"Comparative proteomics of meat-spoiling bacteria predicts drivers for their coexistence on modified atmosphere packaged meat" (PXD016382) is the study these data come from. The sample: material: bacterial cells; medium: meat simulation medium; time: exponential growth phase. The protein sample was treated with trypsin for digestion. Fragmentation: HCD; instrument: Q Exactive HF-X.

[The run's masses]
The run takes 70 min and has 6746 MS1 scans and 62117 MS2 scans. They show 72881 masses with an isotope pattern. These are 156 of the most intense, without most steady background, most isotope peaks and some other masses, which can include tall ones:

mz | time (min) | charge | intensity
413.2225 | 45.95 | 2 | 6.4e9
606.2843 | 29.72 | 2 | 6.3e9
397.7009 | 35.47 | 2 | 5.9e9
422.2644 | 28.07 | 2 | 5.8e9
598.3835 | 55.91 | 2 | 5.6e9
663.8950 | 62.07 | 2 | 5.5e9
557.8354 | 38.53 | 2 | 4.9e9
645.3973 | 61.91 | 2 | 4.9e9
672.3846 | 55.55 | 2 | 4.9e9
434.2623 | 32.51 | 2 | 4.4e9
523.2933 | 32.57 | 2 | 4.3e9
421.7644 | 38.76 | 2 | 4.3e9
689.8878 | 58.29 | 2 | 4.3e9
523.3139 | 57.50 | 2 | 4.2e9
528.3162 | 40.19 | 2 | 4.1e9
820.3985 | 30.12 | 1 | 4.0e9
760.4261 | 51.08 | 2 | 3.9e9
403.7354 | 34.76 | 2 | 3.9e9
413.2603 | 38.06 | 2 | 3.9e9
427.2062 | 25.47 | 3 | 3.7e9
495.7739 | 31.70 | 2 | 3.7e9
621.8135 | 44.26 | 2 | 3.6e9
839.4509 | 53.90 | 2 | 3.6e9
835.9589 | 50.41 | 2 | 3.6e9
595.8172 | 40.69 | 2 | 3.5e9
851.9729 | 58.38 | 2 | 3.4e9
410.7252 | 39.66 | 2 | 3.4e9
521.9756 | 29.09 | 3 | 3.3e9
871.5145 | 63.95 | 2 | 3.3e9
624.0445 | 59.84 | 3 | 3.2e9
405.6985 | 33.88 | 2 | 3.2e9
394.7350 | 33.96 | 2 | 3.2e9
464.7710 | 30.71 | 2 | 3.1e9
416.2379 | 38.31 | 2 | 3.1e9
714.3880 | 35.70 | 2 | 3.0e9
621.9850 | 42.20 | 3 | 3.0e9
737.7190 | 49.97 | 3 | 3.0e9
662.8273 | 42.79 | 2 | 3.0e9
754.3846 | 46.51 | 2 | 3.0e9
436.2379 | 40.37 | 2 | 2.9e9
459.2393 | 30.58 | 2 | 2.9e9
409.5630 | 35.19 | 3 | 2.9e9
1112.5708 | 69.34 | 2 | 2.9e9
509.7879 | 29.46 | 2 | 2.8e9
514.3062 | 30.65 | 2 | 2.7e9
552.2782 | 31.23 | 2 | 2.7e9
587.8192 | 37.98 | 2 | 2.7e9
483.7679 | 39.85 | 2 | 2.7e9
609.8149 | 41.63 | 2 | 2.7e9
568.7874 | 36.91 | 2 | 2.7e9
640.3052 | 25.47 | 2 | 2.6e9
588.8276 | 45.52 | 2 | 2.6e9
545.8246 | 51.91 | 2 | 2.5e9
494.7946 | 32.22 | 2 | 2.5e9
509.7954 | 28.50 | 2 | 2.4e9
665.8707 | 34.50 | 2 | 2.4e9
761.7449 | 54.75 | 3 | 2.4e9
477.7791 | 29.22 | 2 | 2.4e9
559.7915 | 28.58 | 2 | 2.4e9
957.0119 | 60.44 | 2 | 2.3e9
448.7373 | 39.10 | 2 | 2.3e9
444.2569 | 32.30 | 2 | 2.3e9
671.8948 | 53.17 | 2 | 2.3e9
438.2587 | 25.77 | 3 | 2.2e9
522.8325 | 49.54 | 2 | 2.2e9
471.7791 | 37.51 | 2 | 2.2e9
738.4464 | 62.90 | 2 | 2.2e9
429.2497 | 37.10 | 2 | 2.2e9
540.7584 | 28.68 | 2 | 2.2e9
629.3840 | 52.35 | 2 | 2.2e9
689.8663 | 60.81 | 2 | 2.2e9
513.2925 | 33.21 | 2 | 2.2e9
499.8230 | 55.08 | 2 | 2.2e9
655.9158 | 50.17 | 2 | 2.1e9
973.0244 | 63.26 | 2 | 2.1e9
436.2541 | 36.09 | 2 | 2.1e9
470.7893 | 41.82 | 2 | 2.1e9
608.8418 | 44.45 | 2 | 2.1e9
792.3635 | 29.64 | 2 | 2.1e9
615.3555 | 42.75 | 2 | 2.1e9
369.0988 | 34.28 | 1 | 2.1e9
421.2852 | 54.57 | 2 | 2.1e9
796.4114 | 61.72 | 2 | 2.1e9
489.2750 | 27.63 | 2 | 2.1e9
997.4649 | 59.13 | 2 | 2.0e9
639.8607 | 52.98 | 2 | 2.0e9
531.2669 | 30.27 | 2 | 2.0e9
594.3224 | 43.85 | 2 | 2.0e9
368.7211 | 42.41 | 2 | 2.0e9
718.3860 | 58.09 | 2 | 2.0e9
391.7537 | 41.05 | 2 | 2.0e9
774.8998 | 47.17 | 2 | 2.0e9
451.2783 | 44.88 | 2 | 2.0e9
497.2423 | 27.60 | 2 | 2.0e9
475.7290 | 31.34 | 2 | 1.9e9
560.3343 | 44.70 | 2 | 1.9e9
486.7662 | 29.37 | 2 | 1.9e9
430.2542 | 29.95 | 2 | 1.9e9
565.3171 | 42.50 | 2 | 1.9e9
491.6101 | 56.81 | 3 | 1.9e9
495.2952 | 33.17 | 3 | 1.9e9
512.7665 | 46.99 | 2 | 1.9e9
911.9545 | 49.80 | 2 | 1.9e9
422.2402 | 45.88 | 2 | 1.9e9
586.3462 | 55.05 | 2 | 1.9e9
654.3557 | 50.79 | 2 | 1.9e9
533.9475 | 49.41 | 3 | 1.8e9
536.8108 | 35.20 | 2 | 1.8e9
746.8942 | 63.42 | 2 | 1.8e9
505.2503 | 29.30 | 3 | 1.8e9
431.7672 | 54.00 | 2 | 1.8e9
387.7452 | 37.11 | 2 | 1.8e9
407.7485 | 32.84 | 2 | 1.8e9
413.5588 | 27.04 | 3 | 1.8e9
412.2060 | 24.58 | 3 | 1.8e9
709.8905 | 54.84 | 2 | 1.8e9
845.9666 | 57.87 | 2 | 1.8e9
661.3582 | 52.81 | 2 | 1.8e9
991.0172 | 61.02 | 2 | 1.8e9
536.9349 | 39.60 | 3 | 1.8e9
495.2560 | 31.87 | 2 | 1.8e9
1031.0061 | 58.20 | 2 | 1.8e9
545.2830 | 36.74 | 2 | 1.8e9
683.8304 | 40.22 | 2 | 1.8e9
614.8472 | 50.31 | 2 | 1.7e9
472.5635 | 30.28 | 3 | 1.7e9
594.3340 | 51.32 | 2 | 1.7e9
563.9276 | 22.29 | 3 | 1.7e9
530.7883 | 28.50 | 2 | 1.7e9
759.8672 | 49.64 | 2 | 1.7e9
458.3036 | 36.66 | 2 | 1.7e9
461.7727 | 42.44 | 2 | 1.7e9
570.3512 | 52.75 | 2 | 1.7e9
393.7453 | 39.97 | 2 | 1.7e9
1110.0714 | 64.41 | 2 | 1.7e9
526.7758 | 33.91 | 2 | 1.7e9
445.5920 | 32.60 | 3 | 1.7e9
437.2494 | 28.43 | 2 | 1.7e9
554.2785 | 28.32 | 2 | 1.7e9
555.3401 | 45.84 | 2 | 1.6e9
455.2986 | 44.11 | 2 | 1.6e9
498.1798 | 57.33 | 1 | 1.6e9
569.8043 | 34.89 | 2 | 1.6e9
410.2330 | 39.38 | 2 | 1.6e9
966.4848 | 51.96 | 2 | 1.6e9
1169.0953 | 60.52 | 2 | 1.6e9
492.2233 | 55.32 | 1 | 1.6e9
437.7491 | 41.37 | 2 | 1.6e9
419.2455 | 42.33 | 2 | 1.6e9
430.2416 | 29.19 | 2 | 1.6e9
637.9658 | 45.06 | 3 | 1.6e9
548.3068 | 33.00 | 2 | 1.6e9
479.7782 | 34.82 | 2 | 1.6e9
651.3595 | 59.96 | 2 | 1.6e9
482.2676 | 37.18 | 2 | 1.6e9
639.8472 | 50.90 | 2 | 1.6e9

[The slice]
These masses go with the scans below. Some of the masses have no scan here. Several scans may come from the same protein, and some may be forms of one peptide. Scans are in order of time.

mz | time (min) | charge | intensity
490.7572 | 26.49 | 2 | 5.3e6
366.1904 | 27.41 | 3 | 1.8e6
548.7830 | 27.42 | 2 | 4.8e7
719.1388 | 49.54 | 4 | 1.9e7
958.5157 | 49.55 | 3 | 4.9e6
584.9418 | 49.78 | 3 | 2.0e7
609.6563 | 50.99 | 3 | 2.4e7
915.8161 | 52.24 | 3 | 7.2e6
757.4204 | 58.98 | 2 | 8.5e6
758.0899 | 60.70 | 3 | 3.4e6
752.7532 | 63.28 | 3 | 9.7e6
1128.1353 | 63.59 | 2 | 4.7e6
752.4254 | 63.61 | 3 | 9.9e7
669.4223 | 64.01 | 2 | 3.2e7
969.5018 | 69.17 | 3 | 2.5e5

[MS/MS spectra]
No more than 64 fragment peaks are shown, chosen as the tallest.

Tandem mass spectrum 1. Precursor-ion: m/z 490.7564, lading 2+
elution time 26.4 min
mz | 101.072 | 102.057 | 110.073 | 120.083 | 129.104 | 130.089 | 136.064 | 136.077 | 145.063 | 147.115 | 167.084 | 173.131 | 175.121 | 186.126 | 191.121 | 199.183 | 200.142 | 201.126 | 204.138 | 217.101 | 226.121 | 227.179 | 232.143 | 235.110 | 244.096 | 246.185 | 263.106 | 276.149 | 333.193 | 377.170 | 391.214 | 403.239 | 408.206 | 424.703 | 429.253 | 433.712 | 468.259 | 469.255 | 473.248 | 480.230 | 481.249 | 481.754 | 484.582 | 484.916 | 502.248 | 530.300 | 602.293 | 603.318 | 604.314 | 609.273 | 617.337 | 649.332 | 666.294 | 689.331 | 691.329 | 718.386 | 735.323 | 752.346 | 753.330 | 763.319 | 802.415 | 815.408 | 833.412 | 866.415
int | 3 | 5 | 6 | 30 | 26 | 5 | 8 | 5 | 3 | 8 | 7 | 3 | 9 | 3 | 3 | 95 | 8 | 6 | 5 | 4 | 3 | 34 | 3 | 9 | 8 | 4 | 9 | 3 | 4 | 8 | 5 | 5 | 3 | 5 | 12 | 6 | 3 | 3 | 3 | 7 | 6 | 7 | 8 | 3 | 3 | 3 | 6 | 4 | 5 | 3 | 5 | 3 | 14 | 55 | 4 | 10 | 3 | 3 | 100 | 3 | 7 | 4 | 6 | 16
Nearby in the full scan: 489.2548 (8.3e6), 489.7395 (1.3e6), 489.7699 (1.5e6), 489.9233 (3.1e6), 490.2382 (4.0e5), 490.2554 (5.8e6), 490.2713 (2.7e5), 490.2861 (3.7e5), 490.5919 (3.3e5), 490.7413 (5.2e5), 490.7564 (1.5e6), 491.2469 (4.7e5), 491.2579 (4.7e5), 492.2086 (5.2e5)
Suggested sequence: ILSGEM[+15.9949]TGR via the M+1 peak
Conf.: 99%
Peaks accounted for:
immonium E: 102.06
internal SG: 145.06
internal LS-CO: 173.13
y1: 175.12
a2: 199.18
internal LS: 201.13
b2: 227.18
y2: 232.14
y3: 333.19
y7 2+: 377.17
y8-H2O 2+: 424.70
y8 2+: 433.71
y4: 480.23
precursor-H2O 2+: 481.25
precursor-H2O 2+ isotope: 481.75
y6-CH4SO: 602.29
y5: 609.27
y6: 666.29
y7-CH4SO: 689.33
y7-H2O: 735.32
y7: 753.33
y8-CH4SO: 802.42
y8: 866.42

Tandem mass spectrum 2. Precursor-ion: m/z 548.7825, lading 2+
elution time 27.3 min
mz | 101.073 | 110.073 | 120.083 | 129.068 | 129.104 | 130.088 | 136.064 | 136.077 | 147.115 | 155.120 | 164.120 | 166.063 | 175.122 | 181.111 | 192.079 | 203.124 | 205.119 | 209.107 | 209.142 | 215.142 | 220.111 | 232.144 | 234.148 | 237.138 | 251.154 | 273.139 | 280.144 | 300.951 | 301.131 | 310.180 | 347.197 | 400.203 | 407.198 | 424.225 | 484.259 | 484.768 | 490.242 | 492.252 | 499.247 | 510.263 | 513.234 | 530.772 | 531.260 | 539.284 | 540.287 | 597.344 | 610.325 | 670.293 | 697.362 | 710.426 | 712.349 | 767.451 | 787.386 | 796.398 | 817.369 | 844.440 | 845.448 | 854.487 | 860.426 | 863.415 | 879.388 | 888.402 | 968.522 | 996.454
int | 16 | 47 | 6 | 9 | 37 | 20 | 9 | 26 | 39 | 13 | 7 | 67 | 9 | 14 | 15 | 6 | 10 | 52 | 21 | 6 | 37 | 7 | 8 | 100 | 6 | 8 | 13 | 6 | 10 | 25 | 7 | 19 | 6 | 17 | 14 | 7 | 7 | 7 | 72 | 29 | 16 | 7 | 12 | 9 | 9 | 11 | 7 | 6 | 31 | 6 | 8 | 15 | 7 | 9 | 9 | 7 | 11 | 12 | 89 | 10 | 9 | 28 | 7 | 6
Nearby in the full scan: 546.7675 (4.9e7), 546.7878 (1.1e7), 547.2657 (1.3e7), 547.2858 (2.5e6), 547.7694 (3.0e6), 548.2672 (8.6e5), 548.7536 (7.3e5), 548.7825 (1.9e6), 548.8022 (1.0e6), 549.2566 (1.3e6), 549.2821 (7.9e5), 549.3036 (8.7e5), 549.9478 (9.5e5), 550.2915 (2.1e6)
Suggested sequence: VHYSSVNYK
Conf.: 99%
Peaks accounted for:
immonium H: 110.07
y1-H2O: 129.10
y1-NH3: 130.09
immonium Y: 136.08
y1: 147.12
a2: 209.14
b2: 237.14
y2: 310.18
b3: 400.20
y3-NH3: 407.20
y3: 424.23
y8-H2O 2+: 490.24
y8 2+: 499.25
y5: 610.33
y6: 697.36
b7: 787.39
y7: 860.43
Likely interfering peptide: GANSGLIHAEK, charge 2, m/z 548.80; its peaks: b2 129.07, y3 347.20, y4 484.26, y5 597.34, y6 710.43, y7 767.45, y8 854.49

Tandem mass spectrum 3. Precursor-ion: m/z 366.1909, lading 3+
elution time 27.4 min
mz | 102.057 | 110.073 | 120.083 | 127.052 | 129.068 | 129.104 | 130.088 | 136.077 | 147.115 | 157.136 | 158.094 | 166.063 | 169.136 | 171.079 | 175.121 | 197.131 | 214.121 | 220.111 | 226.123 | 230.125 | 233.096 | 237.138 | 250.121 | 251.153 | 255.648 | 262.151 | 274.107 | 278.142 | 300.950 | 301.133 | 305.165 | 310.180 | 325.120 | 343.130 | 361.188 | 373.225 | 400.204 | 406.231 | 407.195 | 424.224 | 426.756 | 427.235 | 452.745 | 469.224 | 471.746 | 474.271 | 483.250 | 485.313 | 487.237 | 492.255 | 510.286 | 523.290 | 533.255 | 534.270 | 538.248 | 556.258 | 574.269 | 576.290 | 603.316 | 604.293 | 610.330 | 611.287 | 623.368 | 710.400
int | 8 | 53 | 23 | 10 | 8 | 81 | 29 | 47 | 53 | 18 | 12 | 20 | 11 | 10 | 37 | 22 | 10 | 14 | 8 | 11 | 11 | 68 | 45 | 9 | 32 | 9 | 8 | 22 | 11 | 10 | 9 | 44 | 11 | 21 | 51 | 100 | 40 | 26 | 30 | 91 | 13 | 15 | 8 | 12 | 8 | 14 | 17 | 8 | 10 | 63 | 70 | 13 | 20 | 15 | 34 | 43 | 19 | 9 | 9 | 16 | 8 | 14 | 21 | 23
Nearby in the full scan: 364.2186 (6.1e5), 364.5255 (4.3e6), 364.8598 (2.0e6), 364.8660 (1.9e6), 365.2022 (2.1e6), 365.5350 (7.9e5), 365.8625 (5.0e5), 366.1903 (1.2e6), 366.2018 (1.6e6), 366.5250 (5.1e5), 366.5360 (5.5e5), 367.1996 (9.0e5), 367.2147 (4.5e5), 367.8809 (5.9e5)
Same neutral mass as scan 2, in a different charge state and at about the same time. The peaks in common include that scan's b2, b3, y1, y2, y3 and y5.
Suggested sequence: VHYSSVNYK
Conf.: 99%
Peaks accounted for:
immonium H: 110.07
y1-H2O: 129.10
y1-NH3: 130.09
immonium Y: 136.08
y1: 147.12
b2: 237.14
y4 2+: 262.15
y2: 310.18
b3: 400.20
y3-NH3: 407.20
y3: 424.22
b4-H2O: 469.22
b4: 487.24
y4: 523.29
b5-H2O: 556.26
b5: 574.27
y5: 610.33

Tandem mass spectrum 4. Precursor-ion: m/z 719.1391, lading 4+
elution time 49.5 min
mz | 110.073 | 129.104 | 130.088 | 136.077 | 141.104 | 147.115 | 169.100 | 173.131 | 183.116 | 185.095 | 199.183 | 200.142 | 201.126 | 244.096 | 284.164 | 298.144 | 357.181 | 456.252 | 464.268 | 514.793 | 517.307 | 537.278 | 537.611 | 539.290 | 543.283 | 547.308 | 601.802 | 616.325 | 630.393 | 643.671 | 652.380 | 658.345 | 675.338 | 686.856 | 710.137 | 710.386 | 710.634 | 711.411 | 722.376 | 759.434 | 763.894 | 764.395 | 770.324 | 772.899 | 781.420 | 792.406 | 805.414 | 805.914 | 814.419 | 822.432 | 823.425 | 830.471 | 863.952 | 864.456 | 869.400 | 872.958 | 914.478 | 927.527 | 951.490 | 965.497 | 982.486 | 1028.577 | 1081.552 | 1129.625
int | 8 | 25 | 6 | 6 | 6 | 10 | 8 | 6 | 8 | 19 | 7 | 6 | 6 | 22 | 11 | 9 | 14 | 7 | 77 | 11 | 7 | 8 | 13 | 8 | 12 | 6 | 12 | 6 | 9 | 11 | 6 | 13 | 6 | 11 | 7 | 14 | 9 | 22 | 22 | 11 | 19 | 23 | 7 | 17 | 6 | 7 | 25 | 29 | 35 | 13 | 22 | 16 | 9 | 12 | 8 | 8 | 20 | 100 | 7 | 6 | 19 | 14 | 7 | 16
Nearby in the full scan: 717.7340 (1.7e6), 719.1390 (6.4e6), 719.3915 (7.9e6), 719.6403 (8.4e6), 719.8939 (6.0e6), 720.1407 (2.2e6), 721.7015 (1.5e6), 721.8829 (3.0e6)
Suggested sequence: KATASTDYLHNIGATTVTTPAELQLEK
Conf.: 99%
Peaks accounted for:
immonium H: 110.07
y1-H2O: 129.10
y1-NH3: 130.09
immonium Y: 136.08
internal PA-CO: 141.10
y1: 147.12
internal PA: 169.10
internal TV-CO: 173.13
b2-NH3: 183.12
b2: 200.14
internal TV: 201.13
b3-NH3: 284.16
internal PAE: 298.14
y8 2+: 464.27
y9 2+: 514.79
y4: 517.31
internal PAELQ: 539.29
b6-NH3: 543.28
b11 2+: 601.80
y5: 630.39
b12 2+: 658.35
b7: 675.34
b13 2+: 686.86
b14 2+: 722.38
y6: 759.43
b15-H2O 2+: 763.89
b15-H2O 2+ isotope: 764.40
b15 2+: 772.90
b16-H2O 2+: 814.42
b16 2+: 823.43
y7: 830.47
b17-H2O 2+: 863.95
b17-H2O 2+ isotope: 864.46
b17 2+: 872.96
b18-H2O 2+: 914.48
y8: 927.53
b9: 951.49
b19-NH3 2+: 965.50
y9: 1028.58
y10: 1129.63

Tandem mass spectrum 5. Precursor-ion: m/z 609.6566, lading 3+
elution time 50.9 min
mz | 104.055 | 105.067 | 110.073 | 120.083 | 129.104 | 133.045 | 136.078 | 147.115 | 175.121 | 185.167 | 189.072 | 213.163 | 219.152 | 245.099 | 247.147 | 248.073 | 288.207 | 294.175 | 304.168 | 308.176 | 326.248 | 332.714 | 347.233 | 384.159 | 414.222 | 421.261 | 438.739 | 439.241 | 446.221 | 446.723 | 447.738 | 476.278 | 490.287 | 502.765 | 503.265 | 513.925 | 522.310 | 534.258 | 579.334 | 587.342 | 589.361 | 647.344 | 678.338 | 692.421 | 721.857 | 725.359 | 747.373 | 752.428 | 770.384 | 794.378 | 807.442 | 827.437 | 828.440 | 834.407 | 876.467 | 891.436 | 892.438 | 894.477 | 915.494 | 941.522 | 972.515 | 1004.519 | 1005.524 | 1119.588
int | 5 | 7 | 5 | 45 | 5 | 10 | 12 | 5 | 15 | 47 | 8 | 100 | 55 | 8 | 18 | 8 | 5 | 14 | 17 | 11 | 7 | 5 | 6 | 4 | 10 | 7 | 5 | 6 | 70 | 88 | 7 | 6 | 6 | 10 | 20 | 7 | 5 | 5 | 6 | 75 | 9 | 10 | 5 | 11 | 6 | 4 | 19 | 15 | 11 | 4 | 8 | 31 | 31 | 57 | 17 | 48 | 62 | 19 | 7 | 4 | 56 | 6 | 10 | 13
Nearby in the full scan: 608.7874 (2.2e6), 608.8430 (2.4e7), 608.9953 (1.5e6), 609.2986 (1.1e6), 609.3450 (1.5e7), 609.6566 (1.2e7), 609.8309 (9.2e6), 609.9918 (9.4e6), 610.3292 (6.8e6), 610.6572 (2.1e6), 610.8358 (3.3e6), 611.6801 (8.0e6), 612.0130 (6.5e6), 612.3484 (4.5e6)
Suggested sequence: GIHLTGIDSVSC[+57.0215]PMALR
Conf.: 99%
Peaks accounted for:
immonium M: 104.06
immonium H: 110.07
immonium C(cam): 133.05
y1: 175.12
y2: 288.21
y5 2+: 294.18
b3: 308.18
b4: 421.26
b9-H2O 2+: 438.74
b9-H2O 2+ isotope: 439.24
y4: 490.29
b5: 522.31
b6: 579.33
y5: 587.34
b7: 692.42
y6: 747.37
b15 2+: 770.38
b8: 807.44
y7: 834.41
b9-H2O: 876.47
b9: 894.48
Likely interfering peptide: LVIPM[+15.9949]LTEER, charge 2, m/z 608.84; its peaks: b2 213.16, y2 304.17, b3 326.25, y4 534.26, y5 647.34, y6 794.38, y7 891.44, y8 1004.52

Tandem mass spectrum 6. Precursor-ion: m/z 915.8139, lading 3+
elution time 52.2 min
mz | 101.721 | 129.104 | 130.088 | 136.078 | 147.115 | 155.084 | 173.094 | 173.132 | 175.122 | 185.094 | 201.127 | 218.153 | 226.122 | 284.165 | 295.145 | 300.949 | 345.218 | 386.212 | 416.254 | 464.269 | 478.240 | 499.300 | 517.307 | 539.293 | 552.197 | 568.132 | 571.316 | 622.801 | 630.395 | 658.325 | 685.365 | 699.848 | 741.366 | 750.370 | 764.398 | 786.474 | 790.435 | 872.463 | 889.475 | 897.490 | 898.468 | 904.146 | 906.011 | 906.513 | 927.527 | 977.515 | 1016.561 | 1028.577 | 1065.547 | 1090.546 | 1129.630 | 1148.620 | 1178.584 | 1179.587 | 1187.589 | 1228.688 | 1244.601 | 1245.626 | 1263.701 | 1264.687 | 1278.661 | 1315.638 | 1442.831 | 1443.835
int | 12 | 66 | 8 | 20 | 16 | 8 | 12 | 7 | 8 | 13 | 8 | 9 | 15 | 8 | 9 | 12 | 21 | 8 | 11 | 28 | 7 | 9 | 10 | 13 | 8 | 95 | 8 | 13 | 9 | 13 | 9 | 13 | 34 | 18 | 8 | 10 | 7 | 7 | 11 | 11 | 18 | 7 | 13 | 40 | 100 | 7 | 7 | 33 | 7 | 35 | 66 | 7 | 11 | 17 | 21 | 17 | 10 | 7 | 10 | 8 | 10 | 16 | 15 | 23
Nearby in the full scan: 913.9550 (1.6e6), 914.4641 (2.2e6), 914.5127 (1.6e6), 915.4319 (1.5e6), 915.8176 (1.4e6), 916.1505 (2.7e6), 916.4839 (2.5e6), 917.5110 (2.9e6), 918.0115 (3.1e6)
Relative to scan 4, the neutral mass is about 128.11 Da lighter. Shared peaks include that scan's y1, y4, y5, y8, y8 2+, y9 and y10. Moved by the same mass, divided by the ion's charge: that scan's b13 2+ to 622.80 (b12 2+ here), b14 2+ to 658.33 (b13 2+ here).
Suggested sequence: ATASTDYLHNIGATTVTTPAELQLEK
Conf.: 90%
Peaks accounted for:
y1-H2O: 129.10
y1-NH3: 130.09
immonium Y: 136.08
y1: 147.12
b2-H2O: 155.08
b2: 173.09
internal TV-CO: 173.13
internal TV: 201.13
b3-H2O: 226.12
y8 2+: 464.27
y4-H2O: 499.30
y4: 517.31
internal PAELQ: 539.29
b12 2+: 622.80
y5: 630.40
b13 2+: 658.33
b14-H2O 2+: 699.85
b15-H2O 2+: 750.37
y8: 927.53
y9: 1028.58
y10: 1129.63
y21-H2O 2+: 1148.62
b11: 1187.59
y11: 1228.69
b12: 1244.60
y24-NH3 2+: 1278.66
b13: 1315.64

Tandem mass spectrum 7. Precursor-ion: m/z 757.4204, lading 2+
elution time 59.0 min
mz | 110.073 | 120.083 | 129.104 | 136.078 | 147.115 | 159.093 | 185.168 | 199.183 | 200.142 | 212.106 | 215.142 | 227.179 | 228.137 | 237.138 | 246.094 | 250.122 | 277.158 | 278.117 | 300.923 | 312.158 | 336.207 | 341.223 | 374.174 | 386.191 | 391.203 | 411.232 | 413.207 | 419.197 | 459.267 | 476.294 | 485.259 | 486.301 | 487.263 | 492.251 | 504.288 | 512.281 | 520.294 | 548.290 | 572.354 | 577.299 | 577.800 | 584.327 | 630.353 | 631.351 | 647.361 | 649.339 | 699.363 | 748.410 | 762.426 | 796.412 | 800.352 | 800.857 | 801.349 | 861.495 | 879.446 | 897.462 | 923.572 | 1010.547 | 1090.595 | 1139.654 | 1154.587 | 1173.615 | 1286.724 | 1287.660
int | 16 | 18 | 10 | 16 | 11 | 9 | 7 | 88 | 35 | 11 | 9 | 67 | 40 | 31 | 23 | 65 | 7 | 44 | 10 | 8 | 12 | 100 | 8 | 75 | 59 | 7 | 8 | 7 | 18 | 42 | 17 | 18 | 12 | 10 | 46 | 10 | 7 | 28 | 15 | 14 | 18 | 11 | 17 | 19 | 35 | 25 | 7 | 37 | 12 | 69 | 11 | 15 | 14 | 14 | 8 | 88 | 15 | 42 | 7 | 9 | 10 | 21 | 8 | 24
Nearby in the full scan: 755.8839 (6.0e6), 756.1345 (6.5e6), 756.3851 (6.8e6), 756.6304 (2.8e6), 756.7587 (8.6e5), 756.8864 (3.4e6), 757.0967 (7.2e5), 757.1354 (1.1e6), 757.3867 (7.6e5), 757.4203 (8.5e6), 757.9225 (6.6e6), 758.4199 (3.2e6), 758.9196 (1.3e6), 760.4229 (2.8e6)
Suggested sequence: LLNYITPDVVHVM
Conf.: 99%
Peaks accounted for:
immonium H: 110.07
immonium Y: 136.08
a2: 199.18
internal LN-CO: 200.14
internal IT: 215.14
b2: 227.18
internal LN: 228.14
internal VH: 237.14
internal NY-CO: 250.12
internal YI: 277.16
internal NY: 278.12
internal PDV: 312.16
internal VVH: 336.21
b3: 341.22
y3: 386.19
internal LNY: 391.20
internal PDVV: 411.23
internal TPDV: 413.21
a4: 476.29
y4: 485.26
b4-NH3: 487.26
internal NYIT: 492.25
b4: 504.29
internal PDVVH: 548.29
y5: 584.33
internal PDVVHV: 647.36
y6: 699.36
precursor-H2O 2+: 748.41
y7: 796.41
y8-H2O: 879.45
y8: 897.46
y9: 1010.55
y10: 1173.62
y11: 1287.66

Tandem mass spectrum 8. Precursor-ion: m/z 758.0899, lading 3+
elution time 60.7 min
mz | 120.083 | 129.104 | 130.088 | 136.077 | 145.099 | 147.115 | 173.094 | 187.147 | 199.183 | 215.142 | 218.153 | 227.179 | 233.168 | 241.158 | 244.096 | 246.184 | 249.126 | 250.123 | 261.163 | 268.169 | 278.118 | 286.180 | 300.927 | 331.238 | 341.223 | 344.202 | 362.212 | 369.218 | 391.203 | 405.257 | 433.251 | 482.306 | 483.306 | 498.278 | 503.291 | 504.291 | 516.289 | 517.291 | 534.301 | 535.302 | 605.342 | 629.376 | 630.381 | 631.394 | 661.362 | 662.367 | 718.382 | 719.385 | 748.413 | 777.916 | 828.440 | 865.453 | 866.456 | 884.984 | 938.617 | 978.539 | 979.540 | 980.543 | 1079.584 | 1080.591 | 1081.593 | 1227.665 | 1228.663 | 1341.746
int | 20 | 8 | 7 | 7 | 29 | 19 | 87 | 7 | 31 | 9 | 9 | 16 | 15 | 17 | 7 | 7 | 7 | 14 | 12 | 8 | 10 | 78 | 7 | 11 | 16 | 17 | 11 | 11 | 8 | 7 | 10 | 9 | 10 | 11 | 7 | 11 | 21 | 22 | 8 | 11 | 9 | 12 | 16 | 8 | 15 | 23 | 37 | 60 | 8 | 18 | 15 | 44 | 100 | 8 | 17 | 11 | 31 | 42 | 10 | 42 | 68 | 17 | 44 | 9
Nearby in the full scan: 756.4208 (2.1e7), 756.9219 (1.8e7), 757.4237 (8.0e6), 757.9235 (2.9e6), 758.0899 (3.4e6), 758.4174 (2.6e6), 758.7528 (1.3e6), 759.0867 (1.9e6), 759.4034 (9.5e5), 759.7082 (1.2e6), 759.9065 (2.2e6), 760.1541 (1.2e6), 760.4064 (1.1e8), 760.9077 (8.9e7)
Compared with scan 7, this peptide measures about 758.42 Da heavier. Recurring here: scan 7's b2, b3 and b4.
Suggested sequence: LLNYITPDVVHVMM[+15.9949]N[+0.9840]GIVVK
Conf.: 65%
Alternative assignments: LLNYITPDVVHVM[+15.9949]MN[+0.9840]GIVVK [20%]
Localization is not certain.
Peaks accounted for under the best match:
y1-H2O: 129.10
y1-NH3: 130.09
immonium Y: 136.08
y1: 147.12
a2: 199.18
b2: 227.18
y2: 246.18
b3: 341.22
b4: 504.29
b13 2+: 748.41
y14 2+: 777.92
y15 2+: 828.44
y16 2+: 884.98

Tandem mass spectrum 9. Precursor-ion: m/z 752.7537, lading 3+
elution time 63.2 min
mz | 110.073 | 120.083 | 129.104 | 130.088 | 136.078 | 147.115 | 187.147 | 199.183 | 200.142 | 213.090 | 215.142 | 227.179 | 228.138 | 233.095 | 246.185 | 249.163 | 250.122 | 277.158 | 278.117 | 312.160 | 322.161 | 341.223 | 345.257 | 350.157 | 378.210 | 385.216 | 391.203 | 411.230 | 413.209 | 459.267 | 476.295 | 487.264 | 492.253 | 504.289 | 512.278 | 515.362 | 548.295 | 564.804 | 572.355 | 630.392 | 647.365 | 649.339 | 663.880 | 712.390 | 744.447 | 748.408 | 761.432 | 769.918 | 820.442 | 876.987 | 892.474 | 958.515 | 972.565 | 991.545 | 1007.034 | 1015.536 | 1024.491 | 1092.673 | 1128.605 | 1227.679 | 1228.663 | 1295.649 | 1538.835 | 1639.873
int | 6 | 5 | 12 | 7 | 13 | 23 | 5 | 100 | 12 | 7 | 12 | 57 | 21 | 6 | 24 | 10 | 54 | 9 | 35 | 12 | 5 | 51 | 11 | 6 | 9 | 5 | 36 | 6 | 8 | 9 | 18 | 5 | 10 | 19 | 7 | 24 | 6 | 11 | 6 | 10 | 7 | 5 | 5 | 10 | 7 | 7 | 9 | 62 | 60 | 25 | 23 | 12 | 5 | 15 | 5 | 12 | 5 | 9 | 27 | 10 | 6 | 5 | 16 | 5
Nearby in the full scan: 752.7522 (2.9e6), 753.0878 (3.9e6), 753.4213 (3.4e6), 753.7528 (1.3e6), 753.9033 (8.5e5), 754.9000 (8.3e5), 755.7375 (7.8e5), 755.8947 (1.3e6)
Relative to scan 7, the neutral mass is about 742.41 Da heavier. The peaks in common include that scan's b2, b3 and b4. Moved by the same mass: scan 7's y3 to 1128.61 (y10 here), y4 to 1227.68 (y11 here), y7 to 1538.84 (y14 here), y8 to 1639.87 (y15 here).
Suggested sequence: LLNYITPDVVHVMMN[+0.9840]GIVVK
Conf.: 99%
Peaks accounted for:
immonium H: 110.07
y1-H2O: 129.10
y1-NH3: 130.09
immonium Y: 136.08
y1: 147.12
internal IT-CO: 187.15
a2: 199.18
internal LN-CO: 200.14
internal PD: 213.09
internal IT: 215.14
b2: 227.18
internal LN: 228.14
y2: 246.19
internal YI-CO: 249.16
internal NY-CO: 250.12
internal YI: 277.16
internal NY: 278.12
internal PDV: 312.16
b3: 341.22
y3: 345.26
internal YIT: 378.21
internal N[+0.9840]GIV: 385.22
internal LNY: 391.20
internal PDVV: 411.23
internal TPDV: 413.21
a4: 476.30
b4-NH3: 487.26
internal NYIT: 492.25
b4: 504.29
y5: 515.36
y10 2+: 564.80
y6: 630.39
y12 2+: 663.88
y13-H2O 2+: 712.39
b13 2+: 748.41
y7: 761.43
y14 2+: 769.92
y15 2+: 820.44
y16 2+: 876.99
y8: 892.47
y17 2+: 958.52
y9: 991.55
y18-NH3 2+: 1007.03
y18 2+: 1015.54
y10: 1128.61
y11: 1227.68
y14: 1538.84
y15: 1639.87

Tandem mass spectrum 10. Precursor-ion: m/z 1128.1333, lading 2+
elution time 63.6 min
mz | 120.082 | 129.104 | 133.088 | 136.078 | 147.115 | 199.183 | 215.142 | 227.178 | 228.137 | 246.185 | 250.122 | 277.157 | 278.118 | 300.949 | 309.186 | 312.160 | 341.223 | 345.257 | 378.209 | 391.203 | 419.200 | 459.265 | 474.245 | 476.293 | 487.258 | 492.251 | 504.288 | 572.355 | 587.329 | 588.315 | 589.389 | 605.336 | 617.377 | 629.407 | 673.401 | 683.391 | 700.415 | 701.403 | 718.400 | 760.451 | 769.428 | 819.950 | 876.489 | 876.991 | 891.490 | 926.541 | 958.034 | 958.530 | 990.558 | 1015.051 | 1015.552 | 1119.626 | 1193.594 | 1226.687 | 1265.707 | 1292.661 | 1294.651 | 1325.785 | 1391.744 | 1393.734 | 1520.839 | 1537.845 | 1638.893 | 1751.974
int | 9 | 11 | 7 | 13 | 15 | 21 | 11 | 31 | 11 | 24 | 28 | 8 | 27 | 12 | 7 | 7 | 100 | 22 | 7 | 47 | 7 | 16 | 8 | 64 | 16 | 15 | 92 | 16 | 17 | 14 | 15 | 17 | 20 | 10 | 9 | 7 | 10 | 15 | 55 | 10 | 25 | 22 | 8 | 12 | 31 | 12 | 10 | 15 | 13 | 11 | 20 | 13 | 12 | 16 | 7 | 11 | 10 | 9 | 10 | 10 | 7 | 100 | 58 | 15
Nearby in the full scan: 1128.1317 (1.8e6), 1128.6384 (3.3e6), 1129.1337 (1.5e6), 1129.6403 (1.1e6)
Relative to scan 9, this peptide measures about 0.99 Da lighter. The peaks in common include that scan's b2, b3, b4, y1, y2 and y3. Shifted by that mass: that scan's y6 to 629.41, y7 to 760.45, y8 to 891.49, y9 to 990.56, y11 to 1226.69.
Suggested sequence: LLNYITPDVVHVMMNGIVVK
Conf.: 99%
Peaks accounted for:
y1-H2O: 129.10
immonium Y: 136.08
y1: 147.12
a2: 199.18
internal IT: 215.14
b2: 227.18
internal LN: 228.14
y2: 246.19
internal NY-CO: 250.12
internal YI: 277.16
internal NY: 278.12
internal PDV: 312.16
b3: 341.22
y3: 345.26
internal YIT: 378.21
internal LNY: 391.20
a4: 476.29
b4-NH3: 487.26
internal NYIT: 492.25
b4: 504.29
y11-NH3 2+: 605.34
b5: 617.38
y6: 629.41
b6-H2O: 700.42
b6-NH3: 701.40
y7: 760.45
y14 2+: 769.43
y15 2+: 819.95
y16 2+: 876.49
y16 2+ isotope: 876.99
y8: 891.49
y17 2+: 958.03
y17 2+ isotope: 958.53
y9: 990.56
y18 2+: 1015.05
y18 2+ isotope: 1015.55
precursor-NH3 2+: 1119.63
y11: 1226.69
b11: 1265.71
y14: 1537.85
y15: 1638.89
y16: 1751.97

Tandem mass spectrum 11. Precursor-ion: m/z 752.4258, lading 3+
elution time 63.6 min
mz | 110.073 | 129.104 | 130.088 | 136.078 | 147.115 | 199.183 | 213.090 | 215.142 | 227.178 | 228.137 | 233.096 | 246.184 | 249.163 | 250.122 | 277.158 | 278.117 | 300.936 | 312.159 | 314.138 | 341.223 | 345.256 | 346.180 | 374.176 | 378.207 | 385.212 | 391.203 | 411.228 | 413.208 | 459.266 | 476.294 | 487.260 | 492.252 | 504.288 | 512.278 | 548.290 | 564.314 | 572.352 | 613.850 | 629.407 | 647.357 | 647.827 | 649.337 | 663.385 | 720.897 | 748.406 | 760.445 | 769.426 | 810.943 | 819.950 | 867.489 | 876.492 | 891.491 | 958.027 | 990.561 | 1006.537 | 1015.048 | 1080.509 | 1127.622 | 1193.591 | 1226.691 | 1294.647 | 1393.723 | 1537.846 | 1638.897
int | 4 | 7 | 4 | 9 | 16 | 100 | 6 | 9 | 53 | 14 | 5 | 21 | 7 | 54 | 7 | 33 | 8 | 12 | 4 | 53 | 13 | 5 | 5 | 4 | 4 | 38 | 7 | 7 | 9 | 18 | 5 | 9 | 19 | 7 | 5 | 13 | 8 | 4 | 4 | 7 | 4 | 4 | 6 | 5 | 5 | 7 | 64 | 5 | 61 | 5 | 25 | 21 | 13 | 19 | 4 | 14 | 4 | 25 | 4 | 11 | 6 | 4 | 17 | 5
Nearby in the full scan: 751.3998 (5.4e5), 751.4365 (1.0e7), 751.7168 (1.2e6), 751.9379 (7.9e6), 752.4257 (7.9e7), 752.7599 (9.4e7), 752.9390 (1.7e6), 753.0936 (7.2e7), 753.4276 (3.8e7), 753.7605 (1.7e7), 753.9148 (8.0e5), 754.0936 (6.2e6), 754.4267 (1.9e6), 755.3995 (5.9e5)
The same neutral mass as scan 10, in a different charge state and at about the same time. The peaks in common include scan 10's y11, y14, y14 2+, y15, y15 2+, y16 2+, y17 2+ and y18 2+.
Suggested sequence: LLNYITPDVVHVMMNGIVVK
Conf.: 99%
Peaks accounted for:
immonium H: 110.07
y1-H2O: 129.10
y1-NH3: 130.09
immonium Y: 136.08
y1: 147.12
a2: 199.18
internal PD: 213.09
internal IT: 215.14
b2: 227.18
internal LN: 228.14
y2: 246.18
internal YI-CO: 249.16
internal NY-CO: 250.12
internal YI: 277.16
internal NY: 278.12
internal PDV: 312.16
internal TPD: 314.14
b3: 341.22
y3: 345.26
internal YIT: 378.21
internal LNY: 391.20
internal PDVV: 411.23
internal TPDV: 413.21
a4: 476.29
b4-NH3: 487.26
internal NYIT: 492.25
b4: 504.29
internal PDVVH: 548.29
y10 2+: 564.31
y11 2+: 613.85
y6: 629.41
internal PDVVHV: 647.36
y12 2+: 663.39
y13 2+: 720.90
b13 2+: 748.41
y7: 760.45
y14 2+: 769.43
y15-H2O 2+: 810.94
y15 2+: 819.95
y16-H2O 2+: 867.49
y16 2+: 876.49
y8: 891.49
y17 2+: 958.03
y9: 990.56
y18-NH3 2+: 1006.54
y18 2+: 1015.05
y10: 1127.62
y11: 1226.69
y14: 1537.85
y15: 1638.90

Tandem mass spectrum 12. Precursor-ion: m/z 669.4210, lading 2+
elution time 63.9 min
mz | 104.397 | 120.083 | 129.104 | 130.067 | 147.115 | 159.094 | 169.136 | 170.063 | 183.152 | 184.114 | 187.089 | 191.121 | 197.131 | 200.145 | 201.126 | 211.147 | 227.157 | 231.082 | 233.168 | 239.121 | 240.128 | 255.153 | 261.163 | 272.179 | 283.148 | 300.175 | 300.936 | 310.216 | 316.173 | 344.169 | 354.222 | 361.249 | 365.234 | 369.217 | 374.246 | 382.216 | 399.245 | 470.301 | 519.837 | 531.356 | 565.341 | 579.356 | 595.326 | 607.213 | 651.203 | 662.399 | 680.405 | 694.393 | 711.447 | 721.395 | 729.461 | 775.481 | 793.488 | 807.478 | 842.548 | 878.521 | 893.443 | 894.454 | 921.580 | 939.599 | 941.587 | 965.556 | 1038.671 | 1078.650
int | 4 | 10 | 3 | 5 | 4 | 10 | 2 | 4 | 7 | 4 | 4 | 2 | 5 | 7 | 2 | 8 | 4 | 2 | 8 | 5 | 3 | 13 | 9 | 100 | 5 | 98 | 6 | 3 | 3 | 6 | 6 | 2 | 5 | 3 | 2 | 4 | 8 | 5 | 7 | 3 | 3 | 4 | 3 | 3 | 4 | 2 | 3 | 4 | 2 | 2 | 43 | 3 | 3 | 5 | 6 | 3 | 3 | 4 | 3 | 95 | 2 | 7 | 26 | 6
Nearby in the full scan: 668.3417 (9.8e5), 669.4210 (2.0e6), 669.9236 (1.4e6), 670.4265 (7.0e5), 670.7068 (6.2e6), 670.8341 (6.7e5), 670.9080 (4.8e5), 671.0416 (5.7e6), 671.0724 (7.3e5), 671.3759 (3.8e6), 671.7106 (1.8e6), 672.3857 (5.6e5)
Suggested sequence: WIVPLPTGLTLK
Conf.: 99%
Peaks accounted for:
y1-H2O: 129.10
y1: 147.12
immonium W: 159.09
internal VP-CO: 169.14
internal PL-CO: 183.15
internal VP: 197.13
internal PL: 211.15
a2: 272.18
b2: 300.18
internal IVP: 310.22
y3: 361.25
y7 2+: 365.23
internal LPTG: 369.22
b3: 399.25
y9 2+: 470.30
y10 2+: 519.84
y5: 531.36
internal PLPTGL: 579.36
y7-H2O: 711.45
y7: 729.46
y8: 842.55
y9-H2O: 921.58
y9: 939.60
y10: 1038.67
b10: 1078.65

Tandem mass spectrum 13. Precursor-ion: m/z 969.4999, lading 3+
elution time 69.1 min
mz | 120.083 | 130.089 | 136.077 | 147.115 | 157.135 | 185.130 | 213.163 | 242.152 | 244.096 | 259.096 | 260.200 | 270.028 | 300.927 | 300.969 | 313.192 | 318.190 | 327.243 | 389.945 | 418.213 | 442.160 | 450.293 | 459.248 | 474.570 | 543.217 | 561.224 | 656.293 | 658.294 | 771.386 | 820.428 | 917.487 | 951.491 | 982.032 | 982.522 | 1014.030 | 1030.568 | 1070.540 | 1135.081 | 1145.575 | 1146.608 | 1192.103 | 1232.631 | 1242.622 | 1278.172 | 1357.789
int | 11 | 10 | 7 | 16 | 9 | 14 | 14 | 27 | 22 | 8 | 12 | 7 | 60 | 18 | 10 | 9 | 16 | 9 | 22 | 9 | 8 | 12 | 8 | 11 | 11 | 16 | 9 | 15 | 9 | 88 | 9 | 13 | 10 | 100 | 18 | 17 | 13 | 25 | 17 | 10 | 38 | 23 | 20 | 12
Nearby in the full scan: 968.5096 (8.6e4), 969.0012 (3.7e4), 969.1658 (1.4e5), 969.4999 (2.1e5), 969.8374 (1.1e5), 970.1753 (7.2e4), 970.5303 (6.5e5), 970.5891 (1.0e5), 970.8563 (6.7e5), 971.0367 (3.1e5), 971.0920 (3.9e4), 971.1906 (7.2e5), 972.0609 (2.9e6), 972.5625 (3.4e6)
Suggested sequence: NESETIQTAIEELTLSDLPTGEC[+57.0215]LIK via the M+2 peak
Conf.: 90%
Peaks accounted for:
y1-NH3: 130.09
y1: 147.12
b2: 244.10
y2: 260.20
b4-H2O: 442.16
y8 2+: 459.25
b5-H2O: 543.22
b5: 561.22
b6-H2O: 656.29
internal PTGEC[+57.0215]L: 658.29
y7: 820.43
y8: 917.49
y9: 1030.57
y11: 1232.63

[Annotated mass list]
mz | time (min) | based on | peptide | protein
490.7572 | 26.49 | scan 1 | ILSGEM[+15.9949]TGR via the M+1 peak | Oxidoreductase (A0A7Z8CYF0)
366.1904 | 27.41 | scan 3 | VHYSSVNYK | Oxidoreductase (A0A7Z8CYF0)
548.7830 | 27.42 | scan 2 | VHYSSVNYK | Oxidoreductase (A0A7Z8CYF0)
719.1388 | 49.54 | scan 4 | KATASTDYLHNIGATTVTTPAELQLEK | Oxidoreductase (A0A7Z8CYF0)
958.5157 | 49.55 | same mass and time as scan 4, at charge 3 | KATASTDYLHNIGATTVTTPAELQLEK | Oxidoreductase (A0A7Z8CYF0)
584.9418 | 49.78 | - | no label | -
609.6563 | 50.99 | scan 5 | GIHLTGIDSVSC[+57.0215]PMALR | Oxidoreductase (A0A7Z8CYF0)
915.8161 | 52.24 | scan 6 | ATASTDYLHNIGATTVTTPAELQLEK | Oxidoreductase (A0A7Z8CYF0)
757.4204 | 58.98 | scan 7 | LLNYITPDVVHVM | sufC
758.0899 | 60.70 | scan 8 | LLNYITPDVVHVMM[+15.9949]N[+0.9840]GIVVK (site uncertain) | sufC
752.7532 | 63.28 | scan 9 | LLNYITPDVVHVMMN[+0.9840]GIVVK | sufC
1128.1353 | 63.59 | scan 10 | LLNYITPDVVHVMMNGIVVK | sufC
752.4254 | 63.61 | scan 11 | LLNYITPDVVHVMMNGIVVK | sufC
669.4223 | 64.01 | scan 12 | WIVPLPTGLTLK | Oxidoreductase (A0A7Z8CYF0)
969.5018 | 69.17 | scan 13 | NESETIQTAIEELTLSDLPTGEC[+57.0215]LIK via the M+2 peak | Oxidoreductase (A0A7Z8CYF0)

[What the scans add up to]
- Scans 1, 2, 3, 4, 5, 6, 12 and 13: 7 peptides of Oxidoreductase (CKN69_06780, A0A7Z8CYF0). These scans cover residues 18-52, 118-129, 190-216, 272-288 and 324-332 of its 338 residues.
- Scans 7, 8, 9, 10 and 11: 2 peptides of Fe-S cluster assembly ATPase SufC (sufC, A0A2R8A2W2). These scans cover residues 207-226 of its 257 residues.